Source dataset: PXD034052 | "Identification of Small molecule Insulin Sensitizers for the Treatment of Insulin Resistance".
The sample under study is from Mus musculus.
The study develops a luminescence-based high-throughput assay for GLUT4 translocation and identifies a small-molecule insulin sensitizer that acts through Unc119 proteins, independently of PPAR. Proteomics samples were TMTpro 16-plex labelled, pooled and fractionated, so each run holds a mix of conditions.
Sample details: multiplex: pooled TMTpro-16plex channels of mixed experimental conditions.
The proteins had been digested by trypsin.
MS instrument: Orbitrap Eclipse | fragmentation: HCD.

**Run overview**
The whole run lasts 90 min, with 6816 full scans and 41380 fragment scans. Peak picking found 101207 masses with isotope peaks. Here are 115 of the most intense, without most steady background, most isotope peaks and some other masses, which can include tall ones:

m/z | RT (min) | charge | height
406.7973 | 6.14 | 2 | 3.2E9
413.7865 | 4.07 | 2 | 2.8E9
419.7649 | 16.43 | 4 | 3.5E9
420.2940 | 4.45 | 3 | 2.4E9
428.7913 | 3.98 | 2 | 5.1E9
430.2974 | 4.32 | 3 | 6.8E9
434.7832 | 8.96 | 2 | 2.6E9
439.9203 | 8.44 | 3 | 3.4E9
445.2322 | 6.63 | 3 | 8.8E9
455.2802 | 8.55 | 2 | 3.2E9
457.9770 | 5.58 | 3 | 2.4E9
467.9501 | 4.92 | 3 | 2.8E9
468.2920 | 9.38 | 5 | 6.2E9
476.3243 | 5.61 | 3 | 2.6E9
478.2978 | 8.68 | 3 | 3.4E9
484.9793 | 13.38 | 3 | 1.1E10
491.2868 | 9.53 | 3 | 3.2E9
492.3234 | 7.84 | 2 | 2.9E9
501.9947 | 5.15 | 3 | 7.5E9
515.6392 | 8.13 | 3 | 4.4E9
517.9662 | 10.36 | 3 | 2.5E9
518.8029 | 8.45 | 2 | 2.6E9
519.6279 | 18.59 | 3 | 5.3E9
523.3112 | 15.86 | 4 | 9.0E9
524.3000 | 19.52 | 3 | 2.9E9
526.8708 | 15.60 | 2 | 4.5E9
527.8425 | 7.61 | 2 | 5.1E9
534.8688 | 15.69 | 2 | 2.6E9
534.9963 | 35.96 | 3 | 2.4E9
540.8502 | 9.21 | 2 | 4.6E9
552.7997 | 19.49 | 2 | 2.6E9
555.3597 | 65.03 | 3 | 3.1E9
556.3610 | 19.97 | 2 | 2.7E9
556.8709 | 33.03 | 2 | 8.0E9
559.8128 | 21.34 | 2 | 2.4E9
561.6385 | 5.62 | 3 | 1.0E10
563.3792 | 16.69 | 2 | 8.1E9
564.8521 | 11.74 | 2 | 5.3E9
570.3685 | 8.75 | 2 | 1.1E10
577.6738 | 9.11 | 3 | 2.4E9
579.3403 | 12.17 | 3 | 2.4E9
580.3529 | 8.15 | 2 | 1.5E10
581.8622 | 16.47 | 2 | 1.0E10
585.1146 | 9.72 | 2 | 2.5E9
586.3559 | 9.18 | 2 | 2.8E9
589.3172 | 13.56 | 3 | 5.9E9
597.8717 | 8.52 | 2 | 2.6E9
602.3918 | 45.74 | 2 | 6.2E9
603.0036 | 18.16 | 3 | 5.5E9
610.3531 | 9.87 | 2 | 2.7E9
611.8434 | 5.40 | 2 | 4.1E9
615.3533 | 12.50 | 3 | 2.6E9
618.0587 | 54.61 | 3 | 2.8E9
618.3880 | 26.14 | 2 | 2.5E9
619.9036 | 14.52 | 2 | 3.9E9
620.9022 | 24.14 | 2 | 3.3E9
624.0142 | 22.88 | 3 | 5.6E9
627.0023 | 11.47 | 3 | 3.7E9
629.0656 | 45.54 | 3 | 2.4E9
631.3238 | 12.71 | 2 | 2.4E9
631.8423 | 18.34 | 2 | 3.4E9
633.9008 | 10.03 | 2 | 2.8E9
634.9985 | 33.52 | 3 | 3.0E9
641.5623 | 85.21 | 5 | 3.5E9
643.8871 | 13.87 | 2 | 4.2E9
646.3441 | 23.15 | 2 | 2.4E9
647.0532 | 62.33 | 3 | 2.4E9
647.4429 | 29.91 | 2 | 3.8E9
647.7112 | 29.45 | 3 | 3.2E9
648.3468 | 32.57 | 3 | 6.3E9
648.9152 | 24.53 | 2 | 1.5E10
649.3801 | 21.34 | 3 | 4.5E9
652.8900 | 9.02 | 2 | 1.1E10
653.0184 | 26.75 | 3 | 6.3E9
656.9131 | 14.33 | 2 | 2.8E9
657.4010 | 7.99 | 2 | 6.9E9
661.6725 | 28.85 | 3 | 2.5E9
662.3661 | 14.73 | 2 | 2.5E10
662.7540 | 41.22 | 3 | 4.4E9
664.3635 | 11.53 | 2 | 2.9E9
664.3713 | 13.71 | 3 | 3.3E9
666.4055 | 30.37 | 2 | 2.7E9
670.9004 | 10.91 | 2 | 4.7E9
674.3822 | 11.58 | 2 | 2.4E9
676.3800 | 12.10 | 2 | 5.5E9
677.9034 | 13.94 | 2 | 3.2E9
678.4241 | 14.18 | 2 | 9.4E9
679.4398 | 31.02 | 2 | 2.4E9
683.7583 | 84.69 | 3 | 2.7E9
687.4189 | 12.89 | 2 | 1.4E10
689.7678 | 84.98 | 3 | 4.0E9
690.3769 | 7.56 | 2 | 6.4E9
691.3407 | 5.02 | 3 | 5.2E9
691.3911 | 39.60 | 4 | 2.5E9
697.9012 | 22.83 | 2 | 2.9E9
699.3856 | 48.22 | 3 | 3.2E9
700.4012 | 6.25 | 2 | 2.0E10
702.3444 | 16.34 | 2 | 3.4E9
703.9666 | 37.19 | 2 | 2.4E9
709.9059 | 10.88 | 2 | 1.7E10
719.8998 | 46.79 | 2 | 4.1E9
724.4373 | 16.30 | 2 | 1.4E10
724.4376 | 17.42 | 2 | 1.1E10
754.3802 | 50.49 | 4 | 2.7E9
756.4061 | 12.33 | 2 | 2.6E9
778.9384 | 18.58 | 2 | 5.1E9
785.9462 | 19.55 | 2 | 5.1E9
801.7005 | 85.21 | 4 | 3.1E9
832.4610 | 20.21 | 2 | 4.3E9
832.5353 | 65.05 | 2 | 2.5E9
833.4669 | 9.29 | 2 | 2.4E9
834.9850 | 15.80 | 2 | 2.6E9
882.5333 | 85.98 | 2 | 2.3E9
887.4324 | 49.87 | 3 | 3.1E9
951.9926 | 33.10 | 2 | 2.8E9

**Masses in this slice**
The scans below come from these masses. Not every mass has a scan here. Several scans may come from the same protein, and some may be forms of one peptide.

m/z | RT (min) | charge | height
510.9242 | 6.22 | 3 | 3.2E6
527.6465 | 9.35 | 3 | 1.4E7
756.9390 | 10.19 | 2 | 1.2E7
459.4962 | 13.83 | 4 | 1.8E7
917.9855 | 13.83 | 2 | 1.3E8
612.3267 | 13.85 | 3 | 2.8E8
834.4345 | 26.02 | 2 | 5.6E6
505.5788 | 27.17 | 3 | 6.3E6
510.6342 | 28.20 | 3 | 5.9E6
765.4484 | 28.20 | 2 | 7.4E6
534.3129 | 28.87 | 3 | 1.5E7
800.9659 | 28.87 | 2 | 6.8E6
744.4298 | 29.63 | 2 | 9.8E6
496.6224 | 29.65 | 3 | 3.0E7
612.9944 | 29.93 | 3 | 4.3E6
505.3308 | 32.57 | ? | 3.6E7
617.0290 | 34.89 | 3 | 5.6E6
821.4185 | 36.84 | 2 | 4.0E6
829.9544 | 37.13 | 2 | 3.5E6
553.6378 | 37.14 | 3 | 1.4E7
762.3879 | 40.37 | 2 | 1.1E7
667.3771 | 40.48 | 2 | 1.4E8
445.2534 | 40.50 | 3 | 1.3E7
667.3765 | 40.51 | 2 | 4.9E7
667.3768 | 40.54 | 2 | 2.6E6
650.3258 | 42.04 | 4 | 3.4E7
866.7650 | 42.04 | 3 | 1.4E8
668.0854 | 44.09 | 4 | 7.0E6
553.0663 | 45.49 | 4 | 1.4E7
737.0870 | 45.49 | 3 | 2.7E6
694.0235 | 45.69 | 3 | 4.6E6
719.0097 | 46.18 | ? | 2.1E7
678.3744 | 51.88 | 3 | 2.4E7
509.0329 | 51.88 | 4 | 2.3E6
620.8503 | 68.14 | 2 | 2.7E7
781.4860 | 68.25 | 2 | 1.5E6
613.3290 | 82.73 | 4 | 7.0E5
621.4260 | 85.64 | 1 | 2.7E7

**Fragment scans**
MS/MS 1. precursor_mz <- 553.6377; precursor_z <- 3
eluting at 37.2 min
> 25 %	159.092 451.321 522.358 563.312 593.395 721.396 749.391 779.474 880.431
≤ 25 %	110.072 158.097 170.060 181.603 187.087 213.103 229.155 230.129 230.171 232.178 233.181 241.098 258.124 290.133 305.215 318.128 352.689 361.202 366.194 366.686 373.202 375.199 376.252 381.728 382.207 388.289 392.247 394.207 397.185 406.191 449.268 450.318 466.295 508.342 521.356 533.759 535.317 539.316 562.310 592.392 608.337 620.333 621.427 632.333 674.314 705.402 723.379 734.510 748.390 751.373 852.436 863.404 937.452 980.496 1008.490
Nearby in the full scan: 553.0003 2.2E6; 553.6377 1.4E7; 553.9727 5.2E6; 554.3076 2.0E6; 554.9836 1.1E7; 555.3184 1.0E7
Shortlist:
1. (+304.21)-SGNWMWAAK(+304.21): very high
Identified fragments: 159.092 immonium W | 749.391 b4 | 563.312 b3 | 522.358 y2 | 880.431 b5 | 593.395 y3 | 451.321 y1 | 721.396 a4 | 779.474 y4 | 852.436 a5 | 305.215 intact tag | 535.317 a3 | 449.268 b2 | 392.247 b1 | 230.129 internal-WA-CO | 258.124 internal-WA | 863.404 b5-NH3 | 381.728 y4-NH3++ | 290.133 internal-WM-CO | 318.128 internal-WM

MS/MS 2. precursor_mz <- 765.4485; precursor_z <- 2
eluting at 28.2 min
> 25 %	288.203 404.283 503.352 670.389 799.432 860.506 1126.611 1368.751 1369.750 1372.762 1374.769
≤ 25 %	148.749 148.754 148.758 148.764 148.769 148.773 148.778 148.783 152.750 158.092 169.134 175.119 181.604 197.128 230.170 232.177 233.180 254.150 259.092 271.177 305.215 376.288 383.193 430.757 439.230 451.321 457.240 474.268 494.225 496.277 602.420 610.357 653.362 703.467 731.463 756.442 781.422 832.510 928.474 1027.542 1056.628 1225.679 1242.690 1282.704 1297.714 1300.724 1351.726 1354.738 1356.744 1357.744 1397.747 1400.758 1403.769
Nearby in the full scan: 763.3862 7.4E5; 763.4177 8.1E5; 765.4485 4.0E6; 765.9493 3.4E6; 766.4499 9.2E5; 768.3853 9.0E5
Shortlist:
1. (+304.21)-VVVEEPVGELR: very high
Identified fragments: 670.389 y6 | 1126.611 y10 | 860.506 b5 | 404.283 b1 | 288.203 y2 | 799.432 y7 | 503.352 b2 | 1027.542 y9 | 731.463 b4 | 376.288 a1 | 602.420 b3 | 175.119 y1 | 653.362 y6-NH3 | 305.215 intact tag | 928.474 y8 | 383.193 internal-EPVG | 271.177 y2-NH3 | 1242.690 b9 | 474.268 y4 | 457.240 y4-NH3 | 158.092 y1-NH3 | 169.134 internal-PV-CO | 1056.628 b7 | 781.422 y7-H2O | 254.150 internal-PVG | 496.277 internal-PVGEL | 832.510 a5 | 703.467 a4 | 197.128 internal-PV | 756.442 parent-H2O++ | 259.092 internal-EE

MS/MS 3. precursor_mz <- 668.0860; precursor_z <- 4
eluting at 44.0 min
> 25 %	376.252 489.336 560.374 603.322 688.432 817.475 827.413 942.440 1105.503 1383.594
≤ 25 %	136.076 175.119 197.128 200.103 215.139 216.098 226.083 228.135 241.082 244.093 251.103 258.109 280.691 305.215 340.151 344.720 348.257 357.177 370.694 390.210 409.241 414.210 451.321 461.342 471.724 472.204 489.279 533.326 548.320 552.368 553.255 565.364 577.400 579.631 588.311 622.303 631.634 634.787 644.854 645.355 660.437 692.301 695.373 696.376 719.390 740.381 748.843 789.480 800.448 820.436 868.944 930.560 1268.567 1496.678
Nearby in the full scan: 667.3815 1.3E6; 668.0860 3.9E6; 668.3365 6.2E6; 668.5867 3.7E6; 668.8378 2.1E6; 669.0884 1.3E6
Shortlist:
1. (+304.21)-AIAQELNELDYYDSHNVNTR: very high
Identified fragments: 489.336 b2 | 560.374 b3 | 817.475 b5 | 376.252 b1 | 827.413 y7 | 688.432 b4 | 942.440 y8 | 1105.503 y9 | 603.322 y5 | 1383.594 y11 | 136.076 immonium Y | 1268.567 y10 | 740.381 y6 | 244.093 internal-NE | 692.301 y11++ | 357.177 internal-ELN | 553.255 y9++ | 634.787 y10++ | 489.279 y4 | 390.210 y3 | 461.342 a2 | 748.843 y12++ | 216.098 internal-NT | 1496.678 y12 | 200.103 internal-AQ | 226.083 internal-NE-H2O | 414.210 y7++ | 348.257 a1 | 305.215 intact tag | 175.119 y1 | 258.109 internal-QE | 800.448 b5-NH3 | 228.135 internal-LN | 471.724 y8++ | 472.204 internal-NELD | 789.480 a5 | 930.560 b6 | 660.437 a4 | 370.694 y6++

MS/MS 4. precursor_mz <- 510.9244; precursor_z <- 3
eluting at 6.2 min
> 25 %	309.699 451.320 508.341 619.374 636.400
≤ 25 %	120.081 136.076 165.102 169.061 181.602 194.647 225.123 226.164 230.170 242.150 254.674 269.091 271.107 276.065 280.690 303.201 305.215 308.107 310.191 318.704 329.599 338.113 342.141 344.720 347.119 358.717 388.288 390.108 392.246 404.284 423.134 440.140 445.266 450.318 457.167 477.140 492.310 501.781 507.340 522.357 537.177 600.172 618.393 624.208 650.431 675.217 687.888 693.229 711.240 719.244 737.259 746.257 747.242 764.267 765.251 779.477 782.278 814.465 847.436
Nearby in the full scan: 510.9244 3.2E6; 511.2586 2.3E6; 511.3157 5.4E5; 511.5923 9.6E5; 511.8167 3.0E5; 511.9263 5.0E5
Shortlist:
1. FC(+57.02)DNSSAIQGK(+304.21): very high
Identified fragments: 508.341 y2 | 636.400 y3 | 451.320 y1 | 619.374 y3-NH3 | 765.251 b7-NH3 | 226.164 y1++ | 254.674 y2++ | 764.267 b7-H2O | 120.081 immonium F | 305.215 intact tag | 782.278 b7 | 242.150 internal-IQ | 423.134 b3 | 308.107 b2 | 390.108 internal-C(+57.02)DN | 693.229 b6-H2O | 276.065 internal-C(+57.02)D | 477.140 internal-C(+57.02)DNS | 624.208 b5 | 310.191 y3-NH3++ | 618.393 y3-H2O | 318.704 y3++ | 711.240 b6 | 537.177 b4

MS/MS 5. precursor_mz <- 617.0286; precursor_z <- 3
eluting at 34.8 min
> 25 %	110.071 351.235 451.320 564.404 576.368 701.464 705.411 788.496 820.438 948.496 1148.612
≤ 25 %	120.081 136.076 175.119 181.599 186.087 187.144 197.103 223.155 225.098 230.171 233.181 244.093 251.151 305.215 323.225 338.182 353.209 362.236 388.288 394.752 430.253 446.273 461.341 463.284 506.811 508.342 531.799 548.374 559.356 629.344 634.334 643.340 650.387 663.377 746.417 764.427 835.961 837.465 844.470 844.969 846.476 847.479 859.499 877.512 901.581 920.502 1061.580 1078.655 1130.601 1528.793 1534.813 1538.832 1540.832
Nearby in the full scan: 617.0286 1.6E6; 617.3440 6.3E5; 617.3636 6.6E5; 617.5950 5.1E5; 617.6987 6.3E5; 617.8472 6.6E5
Shortlist:
1. (+304.21)-GTLEDQLSHLK(+304.21): very high
Identified fragments: 451.320 y1 | 564.404 y2 | 948.496 b6 | 820.438 b5 | 705.411 b4 | 788.496 y4 | 110.071 immonium H | 576.368 b3 | 1148.612 b8 | 701.464 y3 | 351.235 y3++ | 1130.601 b8-H2O | 1061.580 b7 | 463.284 b2 | 305.215 intact tag | 225.098 internal-SH | 920.502 a6 | 244.093 internal-DQ | 394.752 y4++ | 643.340 b9++ | 634.334 b9-H2O++ | 901.581 y5 | 251.151 internal-HL | 548.374 a3 | 223.155 internal-HL-CO | 506.811 y6-NH3++ | 362.236 b1 | 197.103 internal-SH-CO | 338.182 internal-LSH

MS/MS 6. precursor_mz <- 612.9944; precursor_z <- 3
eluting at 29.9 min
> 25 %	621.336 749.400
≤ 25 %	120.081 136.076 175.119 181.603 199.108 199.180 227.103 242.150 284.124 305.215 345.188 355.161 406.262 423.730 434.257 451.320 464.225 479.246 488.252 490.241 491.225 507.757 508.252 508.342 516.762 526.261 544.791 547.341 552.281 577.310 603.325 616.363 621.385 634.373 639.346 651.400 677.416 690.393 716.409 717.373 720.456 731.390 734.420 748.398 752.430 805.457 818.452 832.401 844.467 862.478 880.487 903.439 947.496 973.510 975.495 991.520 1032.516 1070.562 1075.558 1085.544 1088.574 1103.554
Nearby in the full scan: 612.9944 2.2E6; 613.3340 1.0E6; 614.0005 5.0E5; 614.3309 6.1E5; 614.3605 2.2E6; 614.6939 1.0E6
Shortlist: unassigned

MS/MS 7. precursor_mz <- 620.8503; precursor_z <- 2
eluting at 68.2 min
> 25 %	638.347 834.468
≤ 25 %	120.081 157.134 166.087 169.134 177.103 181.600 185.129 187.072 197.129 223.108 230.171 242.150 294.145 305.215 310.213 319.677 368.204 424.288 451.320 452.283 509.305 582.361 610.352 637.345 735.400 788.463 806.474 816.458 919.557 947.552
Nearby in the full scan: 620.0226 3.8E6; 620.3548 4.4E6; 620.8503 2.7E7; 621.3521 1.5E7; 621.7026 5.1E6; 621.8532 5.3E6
Shortlist:
1. (+304.21)-FGEPVLAGF: very high
Identified fragments: 638.347 b3 | 834.468 b5 | 806.474 a5 | 166.087 y1 | 735.400 b4 | 452.283 b1 | 509.305 b2 | 120.081 immonium F | 223.108 y2 | 610.352 a3 | 169.134 internal-PV-CO | 185.129 internal-LA | 157.134 internal-LA-CO | 424.288 a1 | 197.129 internal-PV | 305.215 intact tag | 947.552 b6 | 816.458 b5-H2O | 242.150 internal-LAG | 187.072 internal-GE | 310.213 internal-PVL | 294.145 y3 | 919.557 a6

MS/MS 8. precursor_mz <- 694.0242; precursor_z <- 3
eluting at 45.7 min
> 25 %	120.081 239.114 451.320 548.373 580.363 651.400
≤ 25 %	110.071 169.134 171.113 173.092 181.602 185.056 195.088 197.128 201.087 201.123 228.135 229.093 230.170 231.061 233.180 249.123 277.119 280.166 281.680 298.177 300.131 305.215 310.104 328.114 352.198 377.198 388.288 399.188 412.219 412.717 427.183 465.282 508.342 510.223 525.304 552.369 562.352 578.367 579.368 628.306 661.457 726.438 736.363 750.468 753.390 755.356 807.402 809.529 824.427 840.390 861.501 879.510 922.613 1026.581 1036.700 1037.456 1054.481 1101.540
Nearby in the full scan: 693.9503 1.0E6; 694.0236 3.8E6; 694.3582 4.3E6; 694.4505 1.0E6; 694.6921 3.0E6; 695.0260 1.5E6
Shortlist:
1. DDPVTNLNNAFEVAEK(+304.21): very high
Identified fragments: 451.320 y1 | 651.400 y3 | 580.363 y2 | 120.081 immonium F | 750.468 y4 | 328.114 b3 | 277.119 internal-FE | 562.352 y2-H2O | 305.215 intact tag | 169.134 internal-PV-CO | 879.510 y5 | 1054.481 b10 | 427.183 b4 | 197.128 internal-PV | 231.061 b2 | 755.356 b7 | 298.177 internal-PVT | 201.123 internal-VT | 300.131 internal-NNA | 525.304 internal-PVTNL | 280.166 internal-PVT-H2O | 1026.581 y6 | 1037.456 b10-NH3 | 310.104 b3-H2O | 201.087 internal-AE | 510.223 b5-H2O | 412.219 internal-PVTN | 399.188 a4 | 249.123 internal-FE-CO | 861.501 y5-H2O | 229.093 internal-NN | 173.092 internal-AE-CO | 228.135 internal-NL | 281.680 y2-H2O++ | 171.113 internal-VA

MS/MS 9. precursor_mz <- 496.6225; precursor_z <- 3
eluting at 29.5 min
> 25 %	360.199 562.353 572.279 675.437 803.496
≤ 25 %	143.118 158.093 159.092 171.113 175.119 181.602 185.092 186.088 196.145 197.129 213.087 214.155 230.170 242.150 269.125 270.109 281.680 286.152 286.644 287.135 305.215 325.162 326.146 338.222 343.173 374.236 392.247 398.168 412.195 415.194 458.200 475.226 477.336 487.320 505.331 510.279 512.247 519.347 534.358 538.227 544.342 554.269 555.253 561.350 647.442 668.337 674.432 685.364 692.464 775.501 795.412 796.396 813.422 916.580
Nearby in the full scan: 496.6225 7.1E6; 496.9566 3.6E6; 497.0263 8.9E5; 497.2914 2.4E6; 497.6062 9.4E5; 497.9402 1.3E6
Shortlist:
1. (+304.21)-SLGLQLPDGQR: very high
Identified fragments: 562.353 b3 | 572.279 y5 | 360.199 y3 | 675.437 b4 | 803.496 b5 | 685.364 y6 | 286.644 y5++ | 475.226 y4 | 647.442 a4 | 505.331 b2 | 392.247 b1 | 555.253 y5-NH3 | 175.119 y1 | 813.422 y7 | 775.501 a5 | 796.396 y7-NH3 | 458.200 y4-NH3 | 242.150 internal-LQ | 143.118 internal-LG-CO | 214.155 internal-LQ-CO | 398.168 internal-PDGQ | 477.336 a2 | 213.087 internal-PD | 916.580 b6 | 186.088 internal-GQ | 343.173 y3-NH3 | 305.215 intact tag | 487.320 b2-H2O | 270.109 internal-PDG | 544.342 b3-H2O | 158.093 y1-NH3 | 534.358 a3 | 185.092 internal-PD-CO | 795.412 y7-H2O | 171.113 internal-LG | 554.269 y5-H2O | 668.337 y6-NH3 | 286.152 y2-NH3

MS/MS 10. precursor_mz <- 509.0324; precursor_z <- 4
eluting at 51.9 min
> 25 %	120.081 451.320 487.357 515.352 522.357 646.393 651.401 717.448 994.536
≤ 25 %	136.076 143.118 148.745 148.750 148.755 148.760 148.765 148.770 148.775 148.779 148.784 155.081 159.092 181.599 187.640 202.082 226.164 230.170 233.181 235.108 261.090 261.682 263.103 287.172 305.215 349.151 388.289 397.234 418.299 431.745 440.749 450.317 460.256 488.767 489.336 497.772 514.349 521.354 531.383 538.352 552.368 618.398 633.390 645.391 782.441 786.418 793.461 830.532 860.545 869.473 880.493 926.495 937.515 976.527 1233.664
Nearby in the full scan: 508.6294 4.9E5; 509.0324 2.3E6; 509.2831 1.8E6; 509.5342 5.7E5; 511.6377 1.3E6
Shortlist:
1. (+304.21)-PIMFSGGIGSMEAK(+304.21): very high
Identified fragments: 515.352 b2 | 646.393 b3 | 451.320 y1 | 522.357 y2 | 120.081 immonium F | 994.536 b7 | 651.401 y3 | 487.357 a2 | 305.215 intact tag | 793.461 b4 | 926.495 y6 | 633.390 y3-H2O | 782.441 y4 | 235.108 internal-FS | 618.398 a3 | 869.473 y5 | 261.090 internal-ME | 202.082 internal-SGG | 880.493 b5 | 937.515 b6 | 976.527 b7-H2O | 349.151 internal-FSGG | 226.164 y1++ | 261.682 y2++ | 1233.664 b10-H2O

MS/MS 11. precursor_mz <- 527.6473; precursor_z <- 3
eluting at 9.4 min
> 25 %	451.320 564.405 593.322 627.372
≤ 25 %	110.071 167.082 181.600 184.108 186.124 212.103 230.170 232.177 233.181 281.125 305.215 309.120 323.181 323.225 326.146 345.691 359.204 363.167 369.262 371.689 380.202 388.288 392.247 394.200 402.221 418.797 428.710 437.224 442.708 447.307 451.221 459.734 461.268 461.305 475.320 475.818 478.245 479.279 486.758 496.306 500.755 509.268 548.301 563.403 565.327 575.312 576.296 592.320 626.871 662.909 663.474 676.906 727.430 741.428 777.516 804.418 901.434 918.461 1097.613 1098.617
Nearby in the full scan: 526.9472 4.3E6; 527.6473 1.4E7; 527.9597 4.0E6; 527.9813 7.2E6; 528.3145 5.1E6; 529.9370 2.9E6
Shortlist:
1. (+304.21)-SSNPNNVLK(+304.21): very high
Identified fragments: 593.322 b3 | 564.405 y2 | 451.320 y1 | 212.103 internal-NP | 479.279 b2 | 565.327 a3 | 804.418 b5 | 326.146 internal-NPN | 663.474 y3 | 305.215 intact tag | 918.461 b6 | 575.312 b3-H2O | 901.434 b6-NH3 | 392.247 b1 | 777.516 y4 | 461.268 b2-H2O | 184.108 internal-NP-CO | 576.296 b3-NH3

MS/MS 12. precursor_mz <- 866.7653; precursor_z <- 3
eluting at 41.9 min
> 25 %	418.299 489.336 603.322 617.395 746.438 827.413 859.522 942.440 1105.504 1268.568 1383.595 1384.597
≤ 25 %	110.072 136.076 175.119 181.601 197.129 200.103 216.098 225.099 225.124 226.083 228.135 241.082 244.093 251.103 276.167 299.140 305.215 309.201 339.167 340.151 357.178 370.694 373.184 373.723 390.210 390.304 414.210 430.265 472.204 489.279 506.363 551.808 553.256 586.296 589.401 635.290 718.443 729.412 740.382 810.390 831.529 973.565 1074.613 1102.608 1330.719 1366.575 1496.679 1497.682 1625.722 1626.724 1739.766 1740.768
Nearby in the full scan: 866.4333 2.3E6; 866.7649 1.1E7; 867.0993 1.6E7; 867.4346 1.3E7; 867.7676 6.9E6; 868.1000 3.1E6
Compared with scan 3, the neutral mass is about 71.04 Da lighter. The peaks in common include that scan's y7, y7++, y8, y9, y9++, y10, y11 and y12. Shifted by that mass: scan 3's b2 to 418.299 (b1 here), b3 to 489.336 (b2 here), b4 to 617.395 (b3 here), b5 to 746.438 (b4 here), b6 to 859.522 (b5 here).
Shortlist:
1. (+304.21)-IAQELNELDYYDSHNVNTR: very high
Identified fragments: 746.438 b4 | 827.413 y7 | 617.395 b3 | 418.299 b1 | 489.336 b2 | 942.440 y8 | 1384.597 y11 isotope | 1383.595 y11 | 859.522 b5 | 1105.504 y9 | 1268.568 y10 | 603.322 y5 | 136.076 immonium Y | 1102.608 b7 | 740.382 y6 | 1497.682 y12 isotope | 973.565 b6 | 1496.679 y12 | 244.093 internal-NE | 390.304 a1 | 390.210 y3 | 489.279 y4 | 1330.719 b9 | 718.443 a4 | 1740.768 y14 isotope | 110.072 immonium H | 175.119 y1 | 357.178 internal-ELN | 305.215 intact tag | 226.083 internal-NE-H2O | 586.296 y5-NH3 | 370.694 y6++ | 228.135 internal-LN | 1366.575 y11-NH3 | 225.099 internal-SH | 1626.724 y13 isotope | 216.098 internal-NT | 1739.766 y14 | 553.256 y9++ | 373.184 y3-NH3 | 729.412 b4-NH3 | 276.167 y2 | 1625.722 y13 | 414.210 y7++ | 589.401 a3 | 831.529 a5 | 200.103 internal-AQ | 810.390 y7-NH3 | 339.167 internal-ELN-H2O | 472.204 internal-NELD | 1074.613 a7

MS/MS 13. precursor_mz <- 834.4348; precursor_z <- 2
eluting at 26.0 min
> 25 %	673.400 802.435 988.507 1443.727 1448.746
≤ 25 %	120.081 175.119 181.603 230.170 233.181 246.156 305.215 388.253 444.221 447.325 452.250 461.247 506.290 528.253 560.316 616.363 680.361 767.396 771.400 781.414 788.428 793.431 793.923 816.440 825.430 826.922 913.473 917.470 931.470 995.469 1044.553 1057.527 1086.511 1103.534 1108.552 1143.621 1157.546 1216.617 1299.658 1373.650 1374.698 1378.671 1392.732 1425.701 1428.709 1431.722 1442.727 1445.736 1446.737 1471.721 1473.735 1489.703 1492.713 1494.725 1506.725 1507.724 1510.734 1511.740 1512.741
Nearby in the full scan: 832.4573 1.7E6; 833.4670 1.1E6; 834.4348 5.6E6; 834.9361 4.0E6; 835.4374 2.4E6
Shortlist:
1. (+304.21)-M(+15.99)LDAEDIVNTAR: very high
Identified fragments: 802.435 parent-CH4SO++ | 988.507 y9 | 673.400 y6 | 931.470 b6-CH4SO | 175.119 y1 | 1216.617 y11 | 616.363 b3-CH4SO | 995.469 b6 | 788.428 y7 | 1103.534 y10 | 1044.553 b7-CH4SO | 560.316 y5 | 305.215 intact tag | 1108.552 b7 | 452.250 b1 | 246.156 y2 | 816.440 b5-CH4SO | 680.361 b3 | 1143.621 b8-CH4SO | 444.221 y4-NH3 | 461.247 y4 | 917.470 y8 | 771.400 y7-NH3 | 825.430 parent-H2O++ | 1086.511 y10-NH3

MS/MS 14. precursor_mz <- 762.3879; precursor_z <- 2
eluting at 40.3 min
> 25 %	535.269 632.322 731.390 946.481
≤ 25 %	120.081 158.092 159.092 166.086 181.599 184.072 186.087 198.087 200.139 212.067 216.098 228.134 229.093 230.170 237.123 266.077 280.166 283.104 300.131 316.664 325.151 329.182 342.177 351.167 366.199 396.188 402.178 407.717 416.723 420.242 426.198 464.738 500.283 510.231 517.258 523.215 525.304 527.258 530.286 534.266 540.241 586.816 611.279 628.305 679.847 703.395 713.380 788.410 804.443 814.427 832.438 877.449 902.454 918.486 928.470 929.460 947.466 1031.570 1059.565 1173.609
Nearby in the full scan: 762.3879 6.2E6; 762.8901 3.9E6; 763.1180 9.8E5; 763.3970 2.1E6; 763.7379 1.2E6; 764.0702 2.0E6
Shortlist:
1. (+304.21)-DDPVTNLNNAF: very high
Identified fragments: 535.269 b2 | 731.390 b4 | 632.322 b3 | 946.481 b6 | 703.395 a4 | 814.427 b5-H2O | 832.438 b5 | 420.242 b1 | 216.098 internal-TN | 1059.565 b7 | 928.470 b6-H2O | 229.093 internal-NN | 300.131 internal-NNA | 228.134 internal-NL | 186.087 internal-NA | 158.092 internal-NA-CO | 200.139 internal-NL-CO | 1173.609 b8 | 517.258 b2-H2O | 342.177 internal-NLN | 918.486 a6 | 329.182 internal-TNL | 166.086 y1 | 120.081 immonium F | 198.087 internal-TN-H2O | 351.167 y3 | 804.443 a5 | 237.123 y2 | 929.460 b6-NH3 | 525.304 internal-PVTNL | 1031.570 a7 | 713.380 b4-H2O

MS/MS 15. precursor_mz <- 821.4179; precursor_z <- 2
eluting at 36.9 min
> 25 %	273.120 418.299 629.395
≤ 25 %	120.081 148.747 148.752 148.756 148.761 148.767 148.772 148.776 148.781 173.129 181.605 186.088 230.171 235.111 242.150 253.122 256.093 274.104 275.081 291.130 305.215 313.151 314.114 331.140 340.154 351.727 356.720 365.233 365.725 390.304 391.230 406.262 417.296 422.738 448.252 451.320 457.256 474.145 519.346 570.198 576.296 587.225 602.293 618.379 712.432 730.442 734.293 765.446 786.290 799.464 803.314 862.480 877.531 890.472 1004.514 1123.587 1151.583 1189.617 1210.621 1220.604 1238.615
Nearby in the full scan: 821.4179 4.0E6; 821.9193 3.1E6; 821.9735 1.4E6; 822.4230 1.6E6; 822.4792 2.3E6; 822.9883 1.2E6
Shortlist:
1. (+304.21)-LPNTC(+57.02)NFSIQGS: very high
Identified fragments: 418.299 b1 | 273.120 y3-H2O | 629.395 b3 | 730.442 b4 | 390.304 a1 | 1004.514 b6 | 890.472 b5 | 1220.604 b8-H2O | 305.215 intact tag | 1238.615 b8 | 120.081 immonium F | 1151.583 b7 | 712.432 b4-H2O | 291.130 y3 | 242.150 internal-IQ | 862.480 a5 | 587.225 internal-PNTC(+57.02)N | 734.293 internal-PNTC(+57.02)NF | 186.088 internal-QG | 275.081 internal-C(+57.02)N | 1123.587 a7 | 313.151 internal-PNT | 274.104 y3-NH3 | 1210.621 a8

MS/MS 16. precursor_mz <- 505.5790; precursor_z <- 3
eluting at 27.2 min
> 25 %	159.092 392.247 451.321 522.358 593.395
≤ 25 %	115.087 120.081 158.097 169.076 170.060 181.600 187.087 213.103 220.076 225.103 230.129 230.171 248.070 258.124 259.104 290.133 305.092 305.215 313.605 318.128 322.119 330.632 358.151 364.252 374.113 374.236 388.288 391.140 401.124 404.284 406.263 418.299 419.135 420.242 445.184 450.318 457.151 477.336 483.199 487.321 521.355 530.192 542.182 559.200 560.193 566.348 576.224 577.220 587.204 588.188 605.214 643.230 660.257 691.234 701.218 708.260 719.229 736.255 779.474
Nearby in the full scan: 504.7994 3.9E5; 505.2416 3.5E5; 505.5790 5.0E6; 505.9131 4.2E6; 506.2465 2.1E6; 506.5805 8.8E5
Against scan 1, the neutral mass is about 144.18 Da lighter. Shared peaks include that scan's y1, y2, y3 and y4. Moved by the same mass: scan 1's b1 to 248.070 (b2 here), b2 to 305.092 (b3 here), b3 to 419.135 (b4 here), b4 to 605.214 (b5 here), b5 to 736.255 (b6 here).
Shortlist:
1. C(+57.02)SGNWMWAAK(+304.21): very high
Identified fragments: 159.092 immonium W | 522.358 y2 | 451.321 y1 | 593.395 y3 | 719.229 b6-NH3 | 605.214 b5 | 779.474 y4 | 588.188 b5-NH3 | 419.135 b4 | 736.255 b6 | 305.215 intact tag | 577.220 a5 | 248.070 b2 | 445.184 internal-SGNW | 230.129 internal-WA-CO | 258.124 internal-WA | 401.124 b4-H2O | 391.140 a4 | 708.260 a6 | 305.092 b3 | 220.076 a2 | 318.128 internal-WM | 587.204 b5-H2O | 290.133 internal-WM-CO | 358.151 internal-GNW | 259.104 internal-SGN

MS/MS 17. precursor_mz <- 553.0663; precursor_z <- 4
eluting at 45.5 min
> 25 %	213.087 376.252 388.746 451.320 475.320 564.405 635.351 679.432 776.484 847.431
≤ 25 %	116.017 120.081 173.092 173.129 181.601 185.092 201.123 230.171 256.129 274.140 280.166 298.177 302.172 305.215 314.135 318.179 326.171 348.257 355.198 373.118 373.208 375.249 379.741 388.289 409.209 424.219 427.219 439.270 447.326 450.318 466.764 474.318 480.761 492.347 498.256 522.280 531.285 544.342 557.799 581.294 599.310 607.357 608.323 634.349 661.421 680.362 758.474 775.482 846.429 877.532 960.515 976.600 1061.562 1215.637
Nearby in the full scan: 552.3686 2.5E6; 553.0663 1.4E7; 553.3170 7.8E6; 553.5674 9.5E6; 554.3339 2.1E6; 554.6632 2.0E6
Shortlist:
1. (+304.21)-AVC(+57.02)PDITATVTPDLK(+304.21): very high
Identified fragments: 475.320 b2 | 635.351 b3 | 451.320 y1 | 847.431 b5 | 776.484 y4 | 213.087 internal-PD | 376.252 b1 | 564.405 y2 | 679.432 y3 | 388.746 y4++ | 960.515 b6 | 877.532 y5 | 256.129 internal-TAT-H2O | 326.171 internal-PDI | 185.092 internal-PD-CO | 201.123 internal-TV | 607.357 a3 | 447.326 a2 | 298.177 internal-VTP | 427.219 internal-PDIT | 305.215 intact tag | 439.270 y5++ | 373.118 internal-C(+57.02)PD | 1215.637 b9-H2O | 274.140 internal-TAT | 314.135 internal-TPD | 348.257 a1 | 173.129 internal-TV-CO | 302.172 internal-TVT | 173.092 internal-TA | 1061.562 b7 | 280.166 internal-VTP-H2O | 661.421 y3-H2O | 758.474 y4-H2O | 379.741 y4-H2O++ | 373.208 internal-TATV | 498.256 internal-PDITA | 976.600 y6

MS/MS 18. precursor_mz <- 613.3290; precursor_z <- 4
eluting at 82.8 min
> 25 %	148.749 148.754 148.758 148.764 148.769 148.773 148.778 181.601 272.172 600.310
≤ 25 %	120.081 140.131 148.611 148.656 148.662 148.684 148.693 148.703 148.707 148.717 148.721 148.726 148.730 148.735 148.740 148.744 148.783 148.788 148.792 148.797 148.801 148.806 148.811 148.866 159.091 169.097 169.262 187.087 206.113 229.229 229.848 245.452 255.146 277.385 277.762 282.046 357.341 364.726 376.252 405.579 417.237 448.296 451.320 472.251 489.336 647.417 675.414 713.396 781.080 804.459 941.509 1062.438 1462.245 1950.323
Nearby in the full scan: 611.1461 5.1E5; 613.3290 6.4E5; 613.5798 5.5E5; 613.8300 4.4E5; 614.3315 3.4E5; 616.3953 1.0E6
Shortlist:
1. (+304.21)-ALWEETSFQLDLLQAEPR: very high
Identified fragments: 272.172 y2 | 600.310 y5 | 489.336 b2 | 376.252 b1 | 675.414 b3 | 120.081 immonium F | 713.396 y6 | 941.509 y8 | 804.459 b4 | 647.417 a3 | 472.251 y4 | 255.146 y2-NH3 | 159.091 immonium W

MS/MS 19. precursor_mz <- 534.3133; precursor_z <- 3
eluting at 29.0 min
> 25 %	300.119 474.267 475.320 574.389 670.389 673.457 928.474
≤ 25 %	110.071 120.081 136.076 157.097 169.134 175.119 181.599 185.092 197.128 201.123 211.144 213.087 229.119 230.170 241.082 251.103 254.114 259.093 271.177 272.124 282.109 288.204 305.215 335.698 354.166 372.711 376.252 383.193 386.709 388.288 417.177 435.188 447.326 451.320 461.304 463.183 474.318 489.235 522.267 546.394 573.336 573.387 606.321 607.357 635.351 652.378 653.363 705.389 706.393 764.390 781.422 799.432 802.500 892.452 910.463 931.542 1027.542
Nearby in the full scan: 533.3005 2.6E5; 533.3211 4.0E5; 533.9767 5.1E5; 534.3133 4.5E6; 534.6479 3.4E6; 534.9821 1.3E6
Compared with scan 2, this peptide measures about 71.04 Da heavier. Shared peaks include scan 2's y1, y2, y4, y6, y7, y8 and y9. Shifted by that mass: that scan's b1 to 475.320 (b2 here), b2 to 574.389 (b3 here), b3 to 673.457 (b4 here), b4 to 802.500 (b5 here), b5 to 931.542 (b6 here).
Shortlist:
1. (+304.21)-AVVVEEPVGELR: very high
Identified fragments: 574.389 b3 | 670.389 y6 | 475.320 b2 | 673.457 b4 | 474.267 y4 | 928.474 y8 | 376.252 b1 | 573.336 y5 | 802.500 b5 | 799.432 y7 | 288.204 y2 | 335.698 y6++ | 169.134 internal-PV-CO | 931.542 b6 | 175.119 y1 | 305.215 intact tag | 229.119 internal-VE | 546.394 a3 | 910.463 y8-H2O | 1027.542 y9 | 781.422 y7-H2O | 653.363 y6-NH3 | 259.093 internal-EE | 383.193 internal-EPVG | 447.326 a2 | 197.128 internal-PV | 201.123 internal-VE-CO | 241.082 internal-EE-H2O | 157.097 internal-VG | 271.177 y2-NH3 | 652.378 y6-H2O

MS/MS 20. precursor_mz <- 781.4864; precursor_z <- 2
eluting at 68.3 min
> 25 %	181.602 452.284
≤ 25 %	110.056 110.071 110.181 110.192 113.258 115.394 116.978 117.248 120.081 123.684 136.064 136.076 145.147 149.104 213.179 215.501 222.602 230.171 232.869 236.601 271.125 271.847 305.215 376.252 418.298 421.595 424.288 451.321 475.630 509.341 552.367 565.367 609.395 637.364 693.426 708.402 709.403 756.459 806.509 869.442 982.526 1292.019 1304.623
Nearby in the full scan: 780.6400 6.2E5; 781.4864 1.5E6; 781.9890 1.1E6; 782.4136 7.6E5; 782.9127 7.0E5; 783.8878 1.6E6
Shortlist:
1. (+304.21)-FLQLFGTK(+304.21): very high
Identified fragments: 452.284 b1 | 120.081 immonium F | 693.426 b3 | 451.321 y1 | 424.288 a1 | 806.509 b4 | 565.367 b2 | 609.395 y3 | 552.367 y2 | 305.215 intact tag | 756.459 y4

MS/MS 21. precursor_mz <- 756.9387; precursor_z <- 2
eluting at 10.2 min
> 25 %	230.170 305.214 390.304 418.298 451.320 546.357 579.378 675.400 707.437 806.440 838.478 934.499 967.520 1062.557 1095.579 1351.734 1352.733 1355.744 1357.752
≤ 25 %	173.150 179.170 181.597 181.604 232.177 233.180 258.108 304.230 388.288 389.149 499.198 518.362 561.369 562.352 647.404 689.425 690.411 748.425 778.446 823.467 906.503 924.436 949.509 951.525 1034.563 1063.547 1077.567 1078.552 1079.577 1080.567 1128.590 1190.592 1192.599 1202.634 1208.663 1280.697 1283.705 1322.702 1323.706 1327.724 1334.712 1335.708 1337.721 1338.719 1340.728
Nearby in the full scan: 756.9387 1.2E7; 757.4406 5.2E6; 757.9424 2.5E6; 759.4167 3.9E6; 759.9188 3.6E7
Shortlist:
1. (+304.21)-IQEMQQK(+304.21): very high
Identified fragments: 418.298 b1 | 675.400 b3 | 305.214 intact tag | 451.320 y1 | 390.304 a1 | 934.499 b5 | 1095.579 y6 | 806.440 b4 | 707.437 y3 | 579.378 y2 | 838.478 y4 | 546.357 b2 | 1062.557 b6 | 967.520 y5 | 748.425 parent-NH3++ | 647.404 a3 | 690.411 y3-NH3 | 1078.552 y6-NH3 | 906.503 a5 | 562.352 y2-NH3 | 258.108 internal-QE | 778.446 a4 | 1077.567 y6-H2O | 949.509 y5-H2O | 1034.563 a6 | 518.362 a2 | 389.149 internal-QEM | 561.369 y2-H2O | 689.425 y3-H2O

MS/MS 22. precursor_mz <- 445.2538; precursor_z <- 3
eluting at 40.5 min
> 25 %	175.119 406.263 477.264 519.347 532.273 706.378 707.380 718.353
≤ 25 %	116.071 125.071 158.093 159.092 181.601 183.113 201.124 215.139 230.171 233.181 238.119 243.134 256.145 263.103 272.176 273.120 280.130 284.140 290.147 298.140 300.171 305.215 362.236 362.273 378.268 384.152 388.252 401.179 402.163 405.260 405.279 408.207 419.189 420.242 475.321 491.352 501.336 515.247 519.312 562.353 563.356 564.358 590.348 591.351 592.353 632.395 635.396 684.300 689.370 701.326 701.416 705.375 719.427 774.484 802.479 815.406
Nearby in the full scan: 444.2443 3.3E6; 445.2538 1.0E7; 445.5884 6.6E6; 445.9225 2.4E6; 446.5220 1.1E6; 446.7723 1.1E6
Shortlist:
1. (+304.21)-TIPWLEDR: very high
Identified fragments: 406.263 b1 | 519.347 b2 | 718.353 y5 | 532.273 y4 | 175.119 y1 | 290.147 y2 | 815.406 y6 | 419.189 y3 | 491.352 a2 | 256.145 internal-PW-CO | 284.140 internal-PW | 378.268 a1 | 501.336 b2-H2O | 305.215 intact tag | 159.092 immonium W | 273.120 y2-NH3 | 158.093 y1-NH3 | 272.176 internal-WL-CO | 408.207 y6++ | 515.247 y4-NH3 | 701.326 y5-NH3 | 401.179 y3-H2O | 215.139 internal-LE-CO | 774.484 a4 | 402.163 y3-NH3 | 802.479 b4 | 300.171 internal-WL | 243.134 internal-LE

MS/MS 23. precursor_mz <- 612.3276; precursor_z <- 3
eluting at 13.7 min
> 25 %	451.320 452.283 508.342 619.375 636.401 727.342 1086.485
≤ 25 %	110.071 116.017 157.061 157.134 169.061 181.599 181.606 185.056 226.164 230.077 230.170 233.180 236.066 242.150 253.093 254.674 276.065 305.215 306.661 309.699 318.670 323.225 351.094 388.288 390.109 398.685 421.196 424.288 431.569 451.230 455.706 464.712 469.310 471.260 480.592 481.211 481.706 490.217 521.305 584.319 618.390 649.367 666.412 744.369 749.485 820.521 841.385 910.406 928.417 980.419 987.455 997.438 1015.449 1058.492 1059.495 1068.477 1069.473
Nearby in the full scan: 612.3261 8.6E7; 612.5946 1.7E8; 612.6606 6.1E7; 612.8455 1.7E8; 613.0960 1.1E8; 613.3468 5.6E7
Relative to scan 4, the neutral mass is about 304.21 Da heavier. Shared peaks include scan 4's y1, y1++, y2, y2++ and y3. Moved by the same mass: scan 4's b3 to 727.342, b4 to 841.385, b5 to 928.417, b6 to 1015.449, b7 to 1086.485.
Shortlist:
1. (+304.21)-FC(+57.02)DNSSAIQGK(+304.21): very high
Identified fragments: 508.342 y2 | 452.283 b1 | 636.401 y3 | 727.342 b3 | 451.320 y1 | 619.375 y3-NH3 | 1086.485 b7 | 997.438 b6-H2O | 841.385 b4 | 1015.449 b6 | 305.215 intact tag | 749.485 y4 | 618.390 y3-H2O | 928.417 b5 | 254.674 y2++ | 1069.473 b7-H2O isotope | 910.406 b5-H2O | 226.164 y1++ | 1059.495 a7 isotope | 1068.477 b7-H2O | 1058.492 a7 | 424.288 a1 | 230.077 internal-DN | 987.455 a6 | 242.150 internal-IQ | 820.521 y5 | 584.319 a2 | 390.109 internal-C(+57.02)DN | 276.065 internal-C(+57.02)D

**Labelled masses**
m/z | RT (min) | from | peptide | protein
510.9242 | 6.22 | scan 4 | FC(+57.02)DNSSAIQGK(+304.21) | Pfas
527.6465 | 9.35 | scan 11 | (+304.21)-SSNPNNVLK(+304.21) | Pfas
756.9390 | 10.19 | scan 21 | (+304.21)-IQEMQQK(+304.21) | Actn4
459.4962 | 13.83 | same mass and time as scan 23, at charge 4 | (+304.21)-FC(+57.02)DNSSAIQGK(+304.21) | Pfas
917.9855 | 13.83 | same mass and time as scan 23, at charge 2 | (+304.21)-FC(+57.02)DNSSAIQGK(+304.21) | Pfas
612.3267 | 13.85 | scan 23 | (+304.21)-FC(+57.02)DNSSAIQGK(+304.21) | Pfas
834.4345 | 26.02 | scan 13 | (+304.21)-M(+15.99)LDAEDIVNTAR | Actn4
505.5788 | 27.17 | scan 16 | C(+57.02)SGNWMWAAK(+304.21) | Pfas
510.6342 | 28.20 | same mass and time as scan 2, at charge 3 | (+304.21)-VVVEEPVGELR | Pfas
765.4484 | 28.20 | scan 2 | (+304.21)-VVVEEPVGELR | Pfas
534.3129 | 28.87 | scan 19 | (+304.21)-AVVVEEPVGELR | Pfas
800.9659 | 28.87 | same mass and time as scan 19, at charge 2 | (+304.21)-AVVVEEPVGELR | Pfas
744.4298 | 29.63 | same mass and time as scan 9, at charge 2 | (+304.21)-SLGLQLPDGQR | Pfas
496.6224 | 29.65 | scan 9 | (+304.21)-SLGLQLPDGQR | Pfas
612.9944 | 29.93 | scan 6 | unlabelled | -
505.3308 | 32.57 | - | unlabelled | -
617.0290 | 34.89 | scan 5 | (+304.21)-GTLEDQLSHLK(+304.21) | Actn4
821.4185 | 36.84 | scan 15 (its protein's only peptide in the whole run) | (+304.21)-LPNTC(+57.02)NFSIQGS | Scly (rests on one peptide)
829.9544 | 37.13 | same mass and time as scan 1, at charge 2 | (+304.21)-SGNWMWAAK(+304.21) | Pfas
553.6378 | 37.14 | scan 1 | (+304.21)-SGNWMWAAK(+304.21) | Pfas
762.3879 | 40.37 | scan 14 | (+304.21)-DDPVTNLNNAF | Actn4
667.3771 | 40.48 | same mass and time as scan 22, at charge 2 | (+304.21)-TIPWLEDR | Actn4
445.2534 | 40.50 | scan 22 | (+304.21)-TIPWLEDR | Actn4
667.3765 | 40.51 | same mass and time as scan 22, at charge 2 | (+304.21)-TIPWLEDR | Actn4
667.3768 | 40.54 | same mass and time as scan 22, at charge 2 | (+304.21)-TIPWLEDR | Actn4
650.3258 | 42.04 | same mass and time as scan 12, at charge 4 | (+304.21)-IAQELNELDYYDSHNVNTR | Actn4
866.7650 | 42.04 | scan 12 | (+304.21)-IAQELNELDYYDSHNVNTR | Actn4
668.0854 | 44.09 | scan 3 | (+304.21)-AIAQELNELDYYDSHNVNTR | Actn4
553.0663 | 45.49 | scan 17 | (+304.21)-AVC(+57.02)PDITATVTPDLK(+304.21) | Pfas
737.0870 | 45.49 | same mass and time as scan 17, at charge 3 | (+304.21)-AVC(+57.02)PDITATVTPDLK(+304.21) | Pfas
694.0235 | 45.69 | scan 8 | DDPVTNLNNAFEVAEK(+304.21) | Actn4
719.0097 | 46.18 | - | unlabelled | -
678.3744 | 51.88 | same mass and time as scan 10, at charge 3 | (+304.21)-PIMFSGGIGSMEAK(+304.21) | Pfas
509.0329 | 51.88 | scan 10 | (+304.21)-PIMFSGGIGSMEAK(+304.21) | Pfas
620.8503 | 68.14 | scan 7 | (+304.21)-FGEPVLAGF | Pfas
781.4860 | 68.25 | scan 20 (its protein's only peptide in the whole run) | (+304.21)-FLQLFGTK(+304.21) | Trim47 (rests on one peptide)
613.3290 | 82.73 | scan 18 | (+304.21)-ALWEETSFQLDLLQAEPR | Pfas
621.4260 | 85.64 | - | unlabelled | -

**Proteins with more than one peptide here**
- Scans 1, 2, 4, 7, 9, 10, 11, 16, 17, 18, 19 and 23: 11 peptides of Phosphoribosylformylglycinamidine synthase (Pfas, Q5SUR0). These scans cover residues 260-279, 396-404, 407-417, 423-436, 763-772, 828-842 and 996-1025 of its 1337 residues.
- Scans 3, 5, 8, 12, 13, 14, 21 and 22: 8 peptides of Alpha-actinin-4 (Actn4, P57780). These scans cover residues 219-234, 241-252, 313-320, 326-332, 476-495 and 682-692 of its 912 residues.